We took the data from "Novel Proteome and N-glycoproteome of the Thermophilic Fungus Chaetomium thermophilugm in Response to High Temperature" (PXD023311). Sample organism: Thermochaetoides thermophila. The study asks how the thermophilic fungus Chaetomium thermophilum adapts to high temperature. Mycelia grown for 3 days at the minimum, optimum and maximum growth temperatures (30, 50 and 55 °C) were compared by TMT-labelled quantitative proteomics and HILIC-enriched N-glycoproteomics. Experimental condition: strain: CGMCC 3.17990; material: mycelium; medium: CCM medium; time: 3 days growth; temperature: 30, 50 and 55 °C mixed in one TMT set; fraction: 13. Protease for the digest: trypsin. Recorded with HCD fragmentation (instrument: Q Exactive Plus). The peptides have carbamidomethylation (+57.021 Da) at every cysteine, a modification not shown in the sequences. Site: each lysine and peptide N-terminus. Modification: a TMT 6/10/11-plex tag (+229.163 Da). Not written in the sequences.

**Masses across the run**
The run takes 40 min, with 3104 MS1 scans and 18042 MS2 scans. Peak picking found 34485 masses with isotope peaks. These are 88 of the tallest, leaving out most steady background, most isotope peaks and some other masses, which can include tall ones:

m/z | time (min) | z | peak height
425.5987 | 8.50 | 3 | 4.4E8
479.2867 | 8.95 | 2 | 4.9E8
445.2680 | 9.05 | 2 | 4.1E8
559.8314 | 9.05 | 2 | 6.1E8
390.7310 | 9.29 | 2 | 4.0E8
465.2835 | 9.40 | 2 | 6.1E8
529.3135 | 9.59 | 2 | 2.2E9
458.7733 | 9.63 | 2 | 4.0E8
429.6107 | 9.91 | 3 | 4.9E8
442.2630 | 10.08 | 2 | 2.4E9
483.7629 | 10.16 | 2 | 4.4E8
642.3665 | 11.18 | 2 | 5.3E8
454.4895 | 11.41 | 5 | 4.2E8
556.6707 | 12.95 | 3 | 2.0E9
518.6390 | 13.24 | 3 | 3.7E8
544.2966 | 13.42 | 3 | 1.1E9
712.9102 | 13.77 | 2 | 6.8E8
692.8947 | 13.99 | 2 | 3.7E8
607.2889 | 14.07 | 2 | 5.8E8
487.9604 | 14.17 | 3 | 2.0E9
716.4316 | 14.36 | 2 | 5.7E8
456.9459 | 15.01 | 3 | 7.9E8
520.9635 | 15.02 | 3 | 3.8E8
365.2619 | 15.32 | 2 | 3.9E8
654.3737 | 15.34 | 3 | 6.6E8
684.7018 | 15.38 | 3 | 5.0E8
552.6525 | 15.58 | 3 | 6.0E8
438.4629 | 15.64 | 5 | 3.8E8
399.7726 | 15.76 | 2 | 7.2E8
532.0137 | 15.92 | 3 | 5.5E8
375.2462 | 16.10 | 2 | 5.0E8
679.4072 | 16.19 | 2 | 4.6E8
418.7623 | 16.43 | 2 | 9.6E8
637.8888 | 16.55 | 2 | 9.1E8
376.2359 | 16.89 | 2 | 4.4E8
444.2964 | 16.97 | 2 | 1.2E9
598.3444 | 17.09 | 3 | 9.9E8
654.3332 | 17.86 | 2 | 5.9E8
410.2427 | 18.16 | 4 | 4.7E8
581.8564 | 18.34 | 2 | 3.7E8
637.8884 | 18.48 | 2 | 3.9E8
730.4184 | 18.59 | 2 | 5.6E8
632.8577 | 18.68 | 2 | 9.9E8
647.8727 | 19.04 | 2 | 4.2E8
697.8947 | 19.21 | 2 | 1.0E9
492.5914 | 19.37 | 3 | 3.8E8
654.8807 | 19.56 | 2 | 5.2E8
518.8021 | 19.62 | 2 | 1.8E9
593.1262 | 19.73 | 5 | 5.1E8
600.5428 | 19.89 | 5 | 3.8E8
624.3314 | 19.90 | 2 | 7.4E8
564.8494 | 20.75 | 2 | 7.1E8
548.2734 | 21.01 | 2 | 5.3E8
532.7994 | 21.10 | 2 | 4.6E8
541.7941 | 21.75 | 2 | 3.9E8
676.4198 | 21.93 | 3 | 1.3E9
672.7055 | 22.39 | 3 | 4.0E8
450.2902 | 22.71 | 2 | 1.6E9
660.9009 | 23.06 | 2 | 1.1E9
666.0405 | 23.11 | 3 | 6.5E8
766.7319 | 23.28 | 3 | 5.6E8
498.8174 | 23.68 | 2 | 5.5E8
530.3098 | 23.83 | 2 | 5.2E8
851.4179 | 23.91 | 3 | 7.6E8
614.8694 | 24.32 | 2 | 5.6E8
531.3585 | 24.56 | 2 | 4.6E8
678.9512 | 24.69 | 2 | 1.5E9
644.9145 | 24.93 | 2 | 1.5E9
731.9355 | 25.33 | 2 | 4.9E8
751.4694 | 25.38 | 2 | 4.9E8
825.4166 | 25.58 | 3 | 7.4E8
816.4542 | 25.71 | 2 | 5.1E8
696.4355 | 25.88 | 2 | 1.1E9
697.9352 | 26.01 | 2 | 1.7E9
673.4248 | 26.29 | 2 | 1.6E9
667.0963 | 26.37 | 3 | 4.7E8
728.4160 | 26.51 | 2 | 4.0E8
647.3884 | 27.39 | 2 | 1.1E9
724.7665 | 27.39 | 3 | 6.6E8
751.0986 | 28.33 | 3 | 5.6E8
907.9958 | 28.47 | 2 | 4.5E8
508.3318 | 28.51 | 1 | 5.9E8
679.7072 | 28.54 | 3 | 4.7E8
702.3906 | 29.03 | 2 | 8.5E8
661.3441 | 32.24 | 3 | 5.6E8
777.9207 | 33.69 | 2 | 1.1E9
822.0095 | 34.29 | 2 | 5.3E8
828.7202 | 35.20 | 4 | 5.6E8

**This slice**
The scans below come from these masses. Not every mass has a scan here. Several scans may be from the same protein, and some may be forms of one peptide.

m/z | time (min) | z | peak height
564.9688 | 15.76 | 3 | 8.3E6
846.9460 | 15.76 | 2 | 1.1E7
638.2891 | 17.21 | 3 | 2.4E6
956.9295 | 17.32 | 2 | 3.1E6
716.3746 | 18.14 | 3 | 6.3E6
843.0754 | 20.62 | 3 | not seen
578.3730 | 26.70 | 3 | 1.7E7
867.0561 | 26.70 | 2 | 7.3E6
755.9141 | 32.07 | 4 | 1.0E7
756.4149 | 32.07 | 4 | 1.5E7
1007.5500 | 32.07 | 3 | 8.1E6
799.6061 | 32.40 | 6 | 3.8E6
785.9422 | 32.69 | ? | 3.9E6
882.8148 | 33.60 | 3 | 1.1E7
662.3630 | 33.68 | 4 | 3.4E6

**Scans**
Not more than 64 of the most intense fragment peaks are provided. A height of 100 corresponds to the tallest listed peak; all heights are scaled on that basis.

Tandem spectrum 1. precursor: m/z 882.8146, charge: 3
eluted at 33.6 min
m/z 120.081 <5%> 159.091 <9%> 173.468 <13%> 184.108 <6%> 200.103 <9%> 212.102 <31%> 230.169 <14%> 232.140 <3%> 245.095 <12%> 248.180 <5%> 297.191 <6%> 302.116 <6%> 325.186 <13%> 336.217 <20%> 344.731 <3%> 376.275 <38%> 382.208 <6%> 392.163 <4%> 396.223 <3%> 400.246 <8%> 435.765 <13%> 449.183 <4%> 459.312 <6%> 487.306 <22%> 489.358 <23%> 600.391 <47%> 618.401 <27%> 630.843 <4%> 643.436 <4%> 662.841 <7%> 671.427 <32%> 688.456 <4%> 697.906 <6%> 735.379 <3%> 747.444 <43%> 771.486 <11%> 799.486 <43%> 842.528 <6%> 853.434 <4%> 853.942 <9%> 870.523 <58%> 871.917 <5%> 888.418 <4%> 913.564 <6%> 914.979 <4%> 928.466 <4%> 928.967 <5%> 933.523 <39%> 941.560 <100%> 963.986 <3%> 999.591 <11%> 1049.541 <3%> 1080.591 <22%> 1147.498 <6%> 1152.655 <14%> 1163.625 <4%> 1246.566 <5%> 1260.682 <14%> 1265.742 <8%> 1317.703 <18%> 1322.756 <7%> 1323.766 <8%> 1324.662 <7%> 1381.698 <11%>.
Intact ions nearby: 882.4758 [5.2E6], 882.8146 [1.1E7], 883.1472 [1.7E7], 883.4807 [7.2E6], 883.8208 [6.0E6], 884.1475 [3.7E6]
Top candidate: SGILAQAAPNIGPM[Oxidation]FWEEIK (confidence 0.99)
From: Cellobiose dehydrogenase-like protein (CTHT_0022390, G0S434, Chaetomium thermophilum)
Peak annotations: 941.56 b8, 870.52 b7, 600.39 b4, 799.49 b6, 747.44 y4, 933.52 y5, 376.28 y1, 671.43 b5, 212.10 internal PN, 618.40 y3, 489.36 y2, 487.31 b3, 1080.59 y6, 1317.70 y9-CH4SO, 1260.68 y8-CH4SO, 230.17 intact tag, 1152.66 b10, 325.19 internal PNI, 245.10 internal PM[Oxidation], 1381.70 y9, 771.49 a6, 159.09 imm. W, 200.10 internal AQ, 1265.74 b11, 1323.77 b12+i, 662.84 y8^2, 1322.76 b12, 184.11 internal PN-CO, 913.56 a8, 382.21 internal PNIG, 842.53 a7, 302.12 internal GPM[Oxidation], 459.31 a3, 120.08 imm. F, 1163.63 y7-CH4SO, 392.16 internal PM[Oxidation]F, 630.84 y8-CH4SO^2, 449.18 internal GPM[Oxidation]F, 643.44 a5, 396.22 internal APNI

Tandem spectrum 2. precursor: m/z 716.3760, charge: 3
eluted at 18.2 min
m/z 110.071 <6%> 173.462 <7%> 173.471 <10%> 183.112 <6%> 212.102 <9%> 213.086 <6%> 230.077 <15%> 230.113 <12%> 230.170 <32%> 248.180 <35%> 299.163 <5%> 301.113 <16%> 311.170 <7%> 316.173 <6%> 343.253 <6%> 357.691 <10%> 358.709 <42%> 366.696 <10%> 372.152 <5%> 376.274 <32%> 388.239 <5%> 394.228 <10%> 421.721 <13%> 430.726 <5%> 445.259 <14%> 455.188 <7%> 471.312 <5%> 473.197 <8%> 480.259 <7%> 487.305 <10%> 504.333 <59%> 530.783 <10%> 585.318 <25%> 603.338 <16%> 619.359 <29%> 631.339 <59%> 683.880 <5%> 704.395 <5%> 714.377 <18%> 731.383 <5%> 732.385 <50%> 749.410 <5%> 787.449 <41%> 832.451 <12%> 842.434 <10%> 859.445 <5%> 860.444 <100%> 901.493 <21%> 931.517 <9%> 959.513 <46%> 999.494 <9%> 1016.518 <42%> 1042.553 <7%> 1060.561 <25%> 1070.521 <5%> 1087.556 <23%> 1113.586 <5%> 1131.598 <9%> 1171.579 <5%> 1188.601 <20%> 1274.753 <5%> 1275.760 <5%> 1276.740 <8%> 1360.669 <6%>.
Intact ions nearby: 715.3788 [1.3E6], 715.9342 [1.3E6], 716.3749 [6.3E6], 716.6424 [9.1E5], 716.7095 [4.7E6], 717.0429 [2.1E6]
Top candidate: SAGWTQVTAN[Deamidated]NAPDQK (confidence 0.70) / SAGWTQVTANN[Deamidated]APDQK (confidence 0.30)
From: Cellobiose dehydrogenase-like protein (CTHT_0022390, G0S434, Chaetomium thermophilum)
Peak annotations for the leading candidate: 860.44 b6, 504.33 y2, 631.34 b4, 732.39 b5, 959.51 b7, 358.71 y4^2, 1016.52 y7, 787.45 y5, 230.17 intact tag, 376.27 y1, 619.36 y3, 1060.56 b8, 1087.56 y8, 901.49 y6, 1188.60 y9, 714.38 b5-H2O, 301.11 internal AN[Deamidated]N, 230.08 internal N[Deamidated]N, 445.26 b3, 230.11 internal TQ, 832.45 a6, 842.43 b6-H2O, 487.31 y2-NH3, 394.23 y5^2, 212.10 internal TQ-H2O, 931.52 a7, 1131.60 b9, 999.49 y7-NH3, 1042.55 b8-H2O, 213.09 internal PD, 1360.67 b11, 1113.59 b9-H2O, 388.24 b2, 372.15 internal AN[Deamidated]NA, 1171.58 y9-NH3, 1070.52 y8-NH3, 704.40 a5

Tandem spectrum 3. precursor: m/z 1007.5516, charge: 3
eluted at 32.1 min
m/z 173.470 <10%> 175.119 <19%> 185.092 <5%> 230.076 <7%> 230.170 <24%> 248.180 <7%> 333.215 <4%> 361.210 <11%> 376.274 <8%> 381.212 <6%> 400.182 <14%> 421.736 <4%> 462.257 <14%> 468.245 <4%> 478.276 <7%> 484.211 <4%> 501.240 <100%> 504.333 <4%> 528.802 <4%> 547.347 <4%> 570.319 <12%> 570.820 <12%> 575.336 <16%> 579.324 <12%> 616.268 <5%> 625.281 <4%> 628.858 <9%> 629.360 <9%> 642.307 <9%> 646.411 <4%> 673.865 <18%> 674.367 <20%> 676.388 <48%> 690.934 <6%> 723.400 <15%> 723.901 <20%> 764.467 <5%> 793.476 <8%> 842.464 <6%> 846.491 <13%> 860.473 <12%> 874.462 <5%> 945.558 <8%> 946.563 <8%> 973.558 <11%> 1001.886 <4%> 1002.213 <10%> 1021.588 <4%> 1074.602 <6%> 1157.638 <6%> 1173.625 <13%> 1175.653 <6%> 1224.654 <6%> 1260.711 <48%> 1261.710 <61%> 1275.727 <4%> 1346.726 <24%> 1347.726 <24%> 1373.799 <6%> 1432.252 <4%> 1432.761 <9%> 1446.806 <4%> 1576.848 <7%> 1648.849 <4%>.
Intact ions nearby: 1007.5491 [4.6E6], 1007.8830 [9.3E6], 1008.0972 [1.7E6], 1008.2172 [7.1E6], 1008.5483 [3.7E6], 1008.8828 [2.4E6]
Top candidate: MTITPSLTTVVSDVPYLKDPNDR (confidence 0.99)
From: Cellobiose dehydrogenase-like protein (CTHT_0022390, G0S434, Chaetomium thermophilum)
Peak annotations: 501.24 y4, 676.39 b4, 1260.71 b19^2, 230.17 intact tag, 1347.73 y9+i, 1346.73 y9, 674.37 y9^2+i, 723.90 y10^2+i, 175.12 y1, 673.87 y9^2, 575.34 b3, 723.40 y10^2, 462.26 b2, 846.49 internal PYLKD, 860.47 b6, 973.56 b7, 361.21 b1, 946.56 a7+i, 945.56 a7, 230.08 internal ND, 1373.80 b11, 1175.65 b9, 1074.60 b8, 842.46 b6-H2O, 1157.64 b9-H2O, 616.27 y5, 185.09 internal PS, 547.35 a3, 484.21 y4-NH3, 333.22 a1

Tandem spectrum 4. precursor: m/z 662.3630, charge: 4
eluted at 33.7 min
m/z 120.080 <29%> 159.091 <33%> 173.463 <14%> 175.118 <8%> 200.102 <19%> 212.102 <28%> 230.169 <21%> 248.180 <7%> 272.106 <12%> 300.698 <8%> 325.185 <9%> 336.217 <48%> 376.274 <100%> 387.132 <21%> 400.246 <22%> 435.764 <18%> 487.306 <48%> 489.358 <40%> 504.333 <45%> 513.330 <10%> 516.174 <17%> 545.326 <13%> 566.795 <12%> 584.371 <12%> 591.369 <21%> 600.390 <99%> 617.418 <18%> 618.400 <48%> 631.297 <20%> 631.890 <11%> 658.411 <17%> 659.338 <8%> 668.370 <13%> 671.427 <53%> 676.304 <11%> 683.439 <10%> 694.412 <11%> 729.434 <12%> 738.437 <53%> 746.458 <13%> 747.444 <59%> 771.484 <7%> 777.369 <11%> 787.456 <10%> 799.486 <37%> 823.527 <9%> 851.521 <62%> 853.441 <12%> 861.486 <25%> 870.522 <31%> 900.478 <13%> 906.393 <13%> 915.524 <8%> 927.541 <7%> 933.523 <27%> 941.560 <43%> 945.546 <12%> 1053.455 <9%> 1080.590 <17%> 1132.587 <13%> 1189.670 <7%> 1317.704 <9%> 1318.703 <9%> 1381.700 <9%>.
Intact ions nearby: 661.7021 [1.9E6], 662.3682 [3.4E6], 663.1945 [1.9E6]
The same neutral mass as scan 1, at another charge and at about the same time. The peaks in common include scan 1's b8, y1, y2, y3, y4, y5, y6 and y9.
Top candidate: SGILAQAAPNIGPM[Oxidation]FWEEIK (confidence 0.99)
From: Cellobiose dehydrogenase-like protein (CTHT_0022390, G0S434, Chaetomium thermophilum)
Peak annotations: 376.27 y1, 600.39 b4, 747.44 y4, 671.43 b5, 618.40 y3, 487.31 b3, 941.56 b8, 489.36 y2, 799.49 b6, 159.09 imm. W, 870.52 b7, 120.08 imm. F, 212.10 internal PN, 933.52 y5, 230.17 intact tag, 200.10 internal AQ, 1080.59 y6, 729.43 y4-H2O, 853.44 y12^2, 1318.70 y9-CH4SO+i, 1381.70 y9, 325.19 internal PNI, 1317.70 y9-CH4SO, 300.70 y3-H2O^2

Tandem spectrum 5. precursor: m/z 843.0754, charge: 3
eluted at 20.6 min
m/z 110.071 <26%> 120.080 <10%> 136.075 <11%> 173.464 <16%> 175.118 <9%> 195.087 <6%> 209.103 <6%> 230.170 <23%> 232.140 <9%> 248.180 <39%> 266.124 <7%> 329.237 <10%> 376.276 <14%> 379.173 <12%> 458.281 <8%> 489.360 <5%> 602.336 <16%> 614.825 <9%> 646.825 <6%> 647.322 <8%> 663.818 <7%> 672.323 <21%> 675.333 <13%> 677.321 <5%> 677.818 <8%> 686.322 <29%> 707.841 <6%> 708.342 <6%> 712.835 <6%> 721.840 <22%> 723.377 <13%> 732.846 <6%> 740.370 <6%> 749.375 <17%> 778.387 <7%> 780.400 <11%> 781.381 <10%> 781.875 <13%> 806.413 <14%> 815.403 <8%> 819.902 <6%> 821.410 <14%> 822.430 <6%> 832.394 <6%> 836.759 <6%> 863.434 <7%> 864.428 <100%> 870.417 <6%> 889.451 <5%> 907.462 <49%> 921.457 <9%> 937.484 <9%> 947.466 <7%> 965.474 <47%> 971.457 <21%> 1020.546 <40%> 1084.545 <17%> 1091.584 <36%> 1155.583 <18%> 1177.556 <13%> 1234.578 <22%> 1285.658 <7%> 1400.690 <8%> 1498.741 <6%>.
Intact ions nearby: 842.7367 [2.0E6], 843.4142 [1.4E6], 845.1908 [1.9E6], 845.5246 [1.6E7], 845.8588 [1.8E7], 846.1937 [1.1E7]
Top candidate: VEGSFDTPN[Deamidated]GHAITM[Oxidation]SQYLGR at M+1 (confidence 0.90)
From: Cellobiose dehydrogenase-like protein (CTHT_0022390, G0S434, Chaetomium thermophilum)
Peak annotations: 864.43 b6, 907.46 y8-CH4SO, 965.47 b7, 1020.55 y9-CH4SO, 1091.58 y10-CH4SO, 686.32 b11^2, 110.07 imm. H, 230.17 intact tag, 1234.58 b10, 721.84 b12^2, 971.46 y8, 1155.58 y10, 1084.55 y9, 749.38 y14-CH4SO^2, 602.34 b4, 821.41 prec-CH4SO^3, 806.41 y7-CH4SO, 675.33 y12^2, 781.88 y14^2+i, 723.38 y6, 1177.56 b9, 136.08 imm. Y, 329.24 b1, 120.08 imm. F, 781.38 y14^2, 232.14 y2, 614.83 y11-CH4SO^2, 937.48 a7, 175.12 y1, 647.32 y11^2+i, 458.28 b2, 677.82 b11-H2O^2+i, 1400.69 y13-CH4SO, 266.12 internal GHA, 947.47 b7-H2O, 778.39 b13^2, 1285.66 y12-CH4SO, 712.84 b12-H2O^2, 819.90 b14-H2O^2, 195.09 internal GH, 646.83 y11^2, 209.10 internal HA, 732.85 y13^2, 870.42 y7, 677.32 b11-H2O^2

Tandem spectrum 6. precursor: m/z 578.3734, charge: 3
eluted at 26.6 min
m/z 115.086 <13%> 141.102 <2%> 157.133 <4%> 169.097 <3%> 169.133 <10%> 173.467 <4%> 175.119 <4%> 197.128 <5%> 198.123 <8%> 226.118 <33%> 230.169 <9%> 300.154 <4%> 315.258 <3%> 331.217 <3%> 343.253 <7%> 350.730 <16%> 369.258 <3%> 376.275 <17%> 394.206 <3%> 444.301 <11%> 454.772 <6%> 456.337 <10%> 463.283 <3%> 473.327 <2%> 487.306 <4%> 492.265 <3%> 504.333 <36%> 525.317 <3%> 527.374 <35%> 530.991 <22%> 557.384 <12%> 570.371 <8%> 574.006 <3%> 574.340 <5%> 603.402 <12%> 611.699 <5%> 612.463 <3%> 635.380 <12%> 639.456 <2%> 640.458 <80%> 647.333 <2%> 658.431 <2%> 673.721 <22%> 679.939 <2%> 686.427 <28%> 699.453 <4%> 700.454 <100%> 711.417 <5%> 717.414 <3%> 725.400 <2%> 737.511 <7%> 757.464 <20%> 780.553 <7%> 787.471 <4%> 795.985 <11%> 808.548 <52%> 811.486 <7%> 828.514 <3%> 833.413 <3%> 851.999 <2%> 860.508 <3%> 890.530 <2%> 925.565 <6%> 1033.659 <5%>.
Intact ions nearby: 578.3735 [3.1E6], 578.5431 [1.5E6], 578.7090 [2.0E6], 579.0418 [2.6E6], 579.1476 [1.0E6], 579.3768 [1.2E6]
Top candidate: ILALPAPQPVQK (confidence 0.99)
From: Cellobiose dehydrogenase-like protein (CTHT_0022390, G0S434, Chaetomium thermophilum)
Peak annotations: 700.45 y4, 640.46 b4, 808.55 b6, 504.33 y2, 527.37 b3, 226.12 internal PQ, 376.28 y1, 350.73 y4^2, 603.40 y3, 169.13 internal PV-CO, 456.34 b2, 230.17 intact tag, 198.12 internal PQ-CO, 780.55 a6, 811.49 y5-NH3, 737.51 b5, 343.25 b1, 454.77 y6-NH3^2, 925.57 y6, 1033.66 b8, 197.13 internal PV, 487.31 y2-NH3, 612.46 a4, 169.10 internal PA, 463.28 y6^2, 315.26 a1, 828.51 y5, 394.21 internal PAPQ, 141.10 internal PA-CO

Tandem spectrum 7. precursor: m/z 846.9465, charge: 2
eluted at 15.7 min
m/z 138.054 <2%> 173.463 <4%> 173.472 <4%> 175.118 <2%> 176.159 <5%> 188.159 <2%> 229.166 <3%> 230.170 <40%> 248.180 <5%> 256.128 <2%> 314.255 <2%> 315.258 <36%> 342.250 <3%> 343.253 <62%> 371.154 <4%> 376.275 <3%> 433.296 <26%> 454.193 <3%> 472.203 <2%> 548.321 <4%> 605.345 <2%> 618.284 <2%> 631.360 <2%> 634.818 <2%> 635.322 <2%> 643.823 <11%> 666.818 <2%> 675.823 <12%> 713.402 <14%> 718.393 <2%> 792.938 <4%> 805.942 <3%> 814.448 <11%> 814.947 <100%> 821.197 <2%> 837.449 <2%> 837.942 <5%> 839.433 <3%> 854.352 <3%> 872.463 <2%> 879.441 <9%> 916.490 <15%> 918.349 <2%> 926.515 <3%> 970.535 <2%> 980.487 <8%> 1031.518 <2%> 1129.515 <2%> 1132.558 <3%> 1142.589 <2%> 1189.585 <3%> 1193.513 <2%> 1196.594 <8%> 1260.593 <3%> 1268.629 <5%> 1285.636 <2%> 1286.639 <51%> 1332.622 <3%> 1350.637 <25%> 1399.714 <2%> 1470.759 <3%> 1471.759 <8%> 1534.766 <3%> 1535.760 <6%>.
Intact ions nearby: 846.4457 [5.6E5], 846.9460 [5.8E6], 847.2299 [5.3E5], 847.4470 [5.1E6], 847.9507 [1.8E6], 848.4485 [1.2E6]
Top candidate: IPGTDTPSM[Oxidation]DGK (confidence 0.99)
From: Cellobiose dehydrogenase-like protein (CTHT_0022390, G0S434, Chaetomium thermophilum)
Peak annotations: 814.95 prec-CH4SO^2, 343.25 b1, 1286.64 y11-CH4SO, 230.17 intact tag, 315.26 a1, 433.30 y2, 1350.64 y11, 916.49 y7-CH4SO, 713.40 b5, 675.82 y11^2, 814.45 b6, 643.82 y11-CH4SO^2, 879.44 y6, 1196.59 b10-CH4SO, 980.49 y7, 837.94 prec-H2O^2, 548.32 y3, 371.15 internal PGTD, 1332.62 y11-H2O, 376.28 y1, 1260.59 b10, 1132.56 y9-CH4SO, 1189.59 y10-CH4SO, 631.36 y4-CH4SO, 666.82 y11-H2O^2, 1031.52 y8-CH4SO, 618.28 y10-H2O^2, 718.39 y5-CH4SO, 472.20 internal PGTDT, 256.13 internal PGT

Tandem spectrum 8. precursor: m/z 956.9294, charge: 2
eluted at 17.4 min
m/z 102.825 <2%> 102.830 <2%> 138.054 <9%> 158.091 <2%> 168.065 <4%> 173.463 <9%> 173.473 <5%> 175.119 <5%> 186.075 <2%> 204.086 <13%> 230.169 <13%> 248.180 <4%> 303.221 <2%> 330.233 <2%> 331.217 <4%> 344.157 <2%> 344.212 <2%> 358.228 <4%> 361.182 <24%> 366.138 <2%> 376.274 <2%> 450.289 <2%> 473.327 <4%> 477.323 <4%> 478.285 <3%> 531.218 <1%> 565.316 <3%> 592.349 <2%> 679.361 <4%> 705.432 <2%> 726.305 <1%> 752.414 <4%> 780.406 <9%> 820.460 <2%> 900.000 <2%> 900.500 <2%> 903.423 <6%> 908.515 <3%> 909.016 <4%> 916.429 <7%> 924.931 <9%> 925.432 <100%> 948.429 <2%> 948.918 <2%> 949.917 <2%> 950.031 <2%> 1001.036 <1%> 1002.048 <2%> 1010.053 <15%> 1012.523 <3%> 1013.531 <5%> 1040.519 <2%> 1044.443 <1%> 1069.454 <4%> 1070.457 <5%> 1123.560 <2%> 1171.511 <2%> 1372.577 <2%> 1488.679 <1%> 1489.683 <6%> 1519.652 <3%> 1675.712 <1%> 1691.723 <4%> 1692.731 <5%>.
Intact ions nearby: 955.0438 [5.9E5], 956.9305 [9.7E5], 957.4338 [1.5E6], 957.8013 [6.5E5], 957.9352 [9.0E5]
Top candidate: TFSNTPYM[Oxidation]YSN[Deamidated]GER (confidence 0.90)
From: Cellobiose dehydrogenase-like protein (CTHT_0022390, G0S434, Chaetomium thermophilum)
Peak annotations: 361.18 y3, 230.17 intact tag, 780.41 b5, 924.93 prec-CH4SO^2, 175.12 y1, 1070.46 y9-CH4SO+i, 331.22 b1, 1069.45 y9-CH4SO, 679.36 b4, 752.41 a5, 478.29 b2, 565.32 b3, 1012.52 a7, 1040.52 b7, 303.22 a1, 158.09 y1-NH3, 1123.56 b8-CH4SO, 344.16 y3-NH3, 450.29 a2, 1488.68 b11-CH4SO, 726.31 y6

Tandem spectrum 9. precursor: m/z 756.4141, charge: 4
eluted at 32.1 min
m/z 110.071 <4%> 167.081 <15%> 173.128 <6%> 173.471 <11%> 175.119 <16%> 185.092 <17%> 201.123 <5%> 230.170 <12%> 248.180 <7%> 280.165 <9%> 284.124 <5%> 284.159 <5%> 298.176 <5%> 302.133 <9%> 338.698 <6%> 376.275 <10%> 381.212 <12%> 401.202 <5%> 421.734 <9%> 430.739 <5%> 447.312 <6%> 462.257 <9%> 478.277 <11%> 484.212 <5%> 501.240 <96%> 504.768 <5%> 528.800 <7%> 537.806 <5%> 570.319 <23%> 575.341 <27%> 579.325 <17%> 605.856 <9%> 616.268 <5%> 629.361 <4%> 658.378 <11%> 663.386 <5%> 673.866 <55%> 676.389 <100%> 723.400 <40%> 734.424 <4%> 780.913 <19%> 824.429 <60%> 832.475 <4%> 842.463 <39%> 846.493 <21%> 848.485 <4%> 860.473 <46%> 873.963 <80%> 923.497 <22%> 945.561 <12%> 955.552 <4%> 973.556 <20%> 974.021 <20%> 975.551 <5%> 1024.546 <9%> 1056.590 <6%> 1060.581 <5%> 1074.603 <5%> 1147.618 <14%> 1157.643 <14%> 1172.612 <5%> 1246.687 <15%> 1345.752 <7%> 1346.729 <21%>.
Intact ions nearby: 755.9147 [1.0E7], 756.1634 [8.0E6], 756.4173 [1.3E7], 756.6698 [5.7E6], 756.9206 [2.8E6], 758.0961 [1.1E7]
Top candidate: MTITPSLTTVVSDVPYLKDPNDR at M+2 (confidence 0.99)
From: Cellobiose dehydrogenase-like protein (CTHT_0022390, G0S434, Chaetomium thermophilum)
Peak annotations: 676.39 b4, 501.24 y4, 873.96 y13^2, 824.43 y12^2, 673.87 y9^2, 860.47 b6, 723.40 y10^2, 842.46 b6-H2O, 575.34 b3, 923.50 y14^2, 846.49 internal PYLKD, 1346.73 y9, 973.56 b7, 974.02 y15^2, 780.91 y11^2, 185.09 internal PS, 175.12 y1, 167.08 internal PS-H2O, 1157.64 b9-H2O, 945.56 a7, 230.17 intact tag, 658.38 b4-H2O, 1024.55 y16^2, 462.26 b2, 302.13 internal VSD, 280.17 internal PSL-H2O, 173.13 internal SL-CO, 1056.59 b8-H2O, 284.12 internal VSD-H2O, 1074.60 b8, 201.12 internal SL, 298.18 internal PSL, 401.20 internal VVSD, 484.21 y4-NH3, 616.27 y5, 955.55 b7-H2O, 832.48 a6

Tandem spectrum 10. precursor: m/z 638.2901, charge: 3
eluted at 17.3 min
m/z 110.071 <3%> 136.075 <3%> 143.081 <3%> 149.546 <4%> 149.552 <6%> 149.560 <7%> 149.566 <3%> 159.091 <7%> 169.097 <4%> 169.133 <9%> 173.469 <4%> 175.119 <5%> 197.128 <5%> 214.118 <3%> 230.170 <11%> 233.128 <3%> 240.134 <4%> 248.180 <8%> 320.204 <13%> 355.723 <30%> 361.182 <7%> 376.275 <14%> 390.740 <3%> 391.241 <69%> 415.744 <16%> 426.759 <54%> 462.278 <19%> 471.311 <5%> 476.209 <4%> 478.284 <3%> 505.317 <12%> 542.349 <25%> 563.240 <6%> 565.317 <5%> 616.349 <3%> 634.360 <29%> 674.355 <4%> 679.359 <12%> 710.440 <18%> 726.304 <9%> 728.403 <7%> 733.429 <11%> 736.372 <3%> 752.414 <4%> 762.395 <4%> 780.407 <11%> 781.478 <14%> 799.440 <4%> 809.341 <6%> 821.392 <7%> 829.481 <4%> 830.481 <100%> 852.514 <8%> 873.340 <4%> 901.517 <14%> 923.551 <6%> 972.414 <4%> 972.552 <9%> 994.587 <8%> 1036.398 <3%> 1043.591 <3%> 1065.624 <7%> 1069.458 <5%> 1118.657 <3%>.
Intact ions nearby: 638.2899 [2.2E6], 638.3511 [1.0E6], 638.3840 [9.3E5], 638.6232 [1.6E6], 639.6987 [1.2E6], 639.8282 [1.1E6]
Same neutral mass as scan 8, at another charge and at about the same time. Shared peaks include scan 8's b2, b3, b4, b5, y1, y3 and y6.
Top candidate: TFSNTPYM[Oxidation]YSN[Deamidated]GER (confidence 0.90)
From: Cellobiose dehydrogenase-like protein (CTHT_0022390, G0S434, Chaetomium thermophilum)
Peak annotations: 679.36 b4, 230.17 intact tag, 780.41 b5, 726.30 y6, 361.18 y3, 809.34 y7-CH4SO, 563.24 y5, 175.12 y1, 1069.46 y9-CH4SO, 565.32 b3, 752.41 a5, 873.34 y7, 762.40 b5-H2O, 476.21 y4, 478.28 b2, 1036.40 y8, 136.08 imm. Y

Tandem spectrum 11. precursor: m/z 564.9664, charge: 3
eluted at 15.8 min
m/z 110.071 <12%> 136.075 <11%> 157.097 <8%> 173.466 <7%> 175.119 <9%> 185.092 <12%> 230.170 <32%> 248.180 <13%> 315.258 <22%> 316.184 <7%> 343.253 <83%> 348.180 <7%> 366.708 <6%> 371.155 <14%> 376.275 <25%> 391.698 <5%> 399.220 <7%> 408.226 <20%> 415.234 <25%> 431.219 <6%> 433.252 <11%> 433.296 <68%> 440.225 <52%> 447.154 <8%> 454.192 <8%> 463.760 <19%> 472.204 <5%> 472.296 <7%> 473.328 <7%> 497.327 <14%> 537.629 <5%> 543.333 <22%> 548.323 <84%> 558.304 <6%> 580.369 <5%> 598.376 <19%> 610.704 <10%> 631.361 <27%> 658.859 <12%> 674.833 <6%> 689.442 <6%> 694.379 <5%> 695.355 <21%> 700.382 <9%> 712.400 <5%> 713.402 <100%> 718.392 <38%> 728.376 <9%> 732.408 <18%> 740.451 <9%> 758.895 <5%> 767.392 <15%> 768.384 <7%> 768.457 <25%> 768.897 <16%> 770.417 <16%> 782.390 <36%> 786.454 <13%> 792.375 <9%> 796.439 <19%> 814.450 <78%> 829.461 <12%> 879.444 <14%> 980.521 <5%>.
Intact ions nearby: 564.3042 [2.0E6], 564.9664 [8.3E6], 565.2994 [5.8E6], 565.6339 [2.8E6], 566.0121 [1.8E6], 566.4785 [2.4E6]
The same neutral mass as scan 7, at another charge and at about the same time. Recurring here: that scan's b1, b5, b6, y1, y2, y3 and y6.
Top candidate: IPGTDTPSM[Oxidation]DGK (confidence 0.99)
From: Cellobiose dehydrogenase-like protein (CTHT_0022390, G0S434, Chaetomium thermophilum)
Peak annotations: 713.40 b5, 548.32 y3, 343.25 b1, 814.45 b6, 433.30 y2, 440.23 y6^2, 718.39 y5-CH4SO, 782.39 y5, 230.17 intact tag, 631.36 y4-CH4SO, 376.28 y1, 315.26 a1, 695.36 y4, 408.23 y6-CH4SO^2, 796.44 b6-H2O, 598.38 b4, 497.33 b3, 371.16 internal PGTD, 879.44 y6, 786.45 a6, 185.09 internal PS, 447.15 internal PSM[Oxidation]D, 157.10 internal PS-CO, 316.18 y4-CH4SO^2, 348.18 y4^2, 431.22 y6-H2O^2, 472.20 internal PGTDT, 391.70 y5^2, 980.52 b8-H2O, 580.37 b4-H2O

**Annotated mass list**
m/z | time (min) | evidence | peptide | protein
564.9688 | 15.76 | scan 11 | IPGTDTPSM[Oxidation]DGK | Cellobiose dehydrogenase-like protein (G0S434)
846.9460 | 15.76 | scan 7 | IPGTDTPSM[Oxidation]DGK | Cellobiose dehydrogenase-like protein (G0S434)
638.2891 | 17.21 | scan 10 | TFSNTPYM[Oxidation]YSN[Deamidated]GER | Cellobiose dehydrogenase-like protein (G0S434)
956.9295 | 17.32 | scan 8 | TFSNTPYM[Oxidation]YSN[Deamidated]GER | Cellobiose dehydrogenase-like protein (G0S434)
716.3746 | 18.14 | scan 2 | SAGWTQVTAN[Deamidated]NAPDQK (site uncertain) | Cellobiose dehydrogenase-like protein (G0S434)
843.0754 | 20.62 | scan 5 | VEGSFDTPN[Deamidated]GHAITM[Oxidation]SQYLGR at M+1 | Cellobiose dehydrogenase-like protein (G0S434)
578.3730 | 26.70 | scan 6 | ILALPAPQPVQK | Cellobiose dehydrogenase-like protein (G0S434)
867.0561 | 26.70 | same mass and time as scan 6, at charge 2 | ILALPAPQPVQK | Cellobiose dehydrogenase-like protein (G0S434)
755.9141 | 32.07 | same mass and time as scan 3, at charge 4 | MTITPSLTTVVSDVPYLKDPNDR | Cellobiose dehydrogenase-like protein (G0S434)
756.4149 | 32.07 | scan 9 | MTITPSLTTVVSDVPYLKDPNDR at M+2 | Cellobiose dehydrogenase-like protein (G0S434)
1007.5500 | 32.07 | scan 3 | MTITPSLTTVVSDVPYLKDPNDR | Cellobiose dehydrogenase-like protein (G0S434)
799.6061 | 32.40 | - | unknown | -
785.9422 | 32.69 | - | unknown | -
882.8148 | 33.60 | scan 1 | SGILAQAAPNIGPM[Oxidation]FWEEIK | Cellobiose dehydrogenase-like protein (G0S434)
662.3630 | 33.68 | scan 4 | SGILAQAAPNIGPM[Oxidation]FWEEIK | Cellobiose dehydrogenase-like protein (G0S434)

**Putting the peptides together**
- Scans 1, 2, 3, 4, 5, 6, 7, 8, 9, 10 and 11: 7 peptides of Cellobiose dehydrogenase-like protein (CTHT_0022390, G0S434, Chaetomium thermophilum). These scans cover residues 380-391, 407-422, 425-438, 591-610, 625-645, 653-675 and 789-800 of its 832 residues.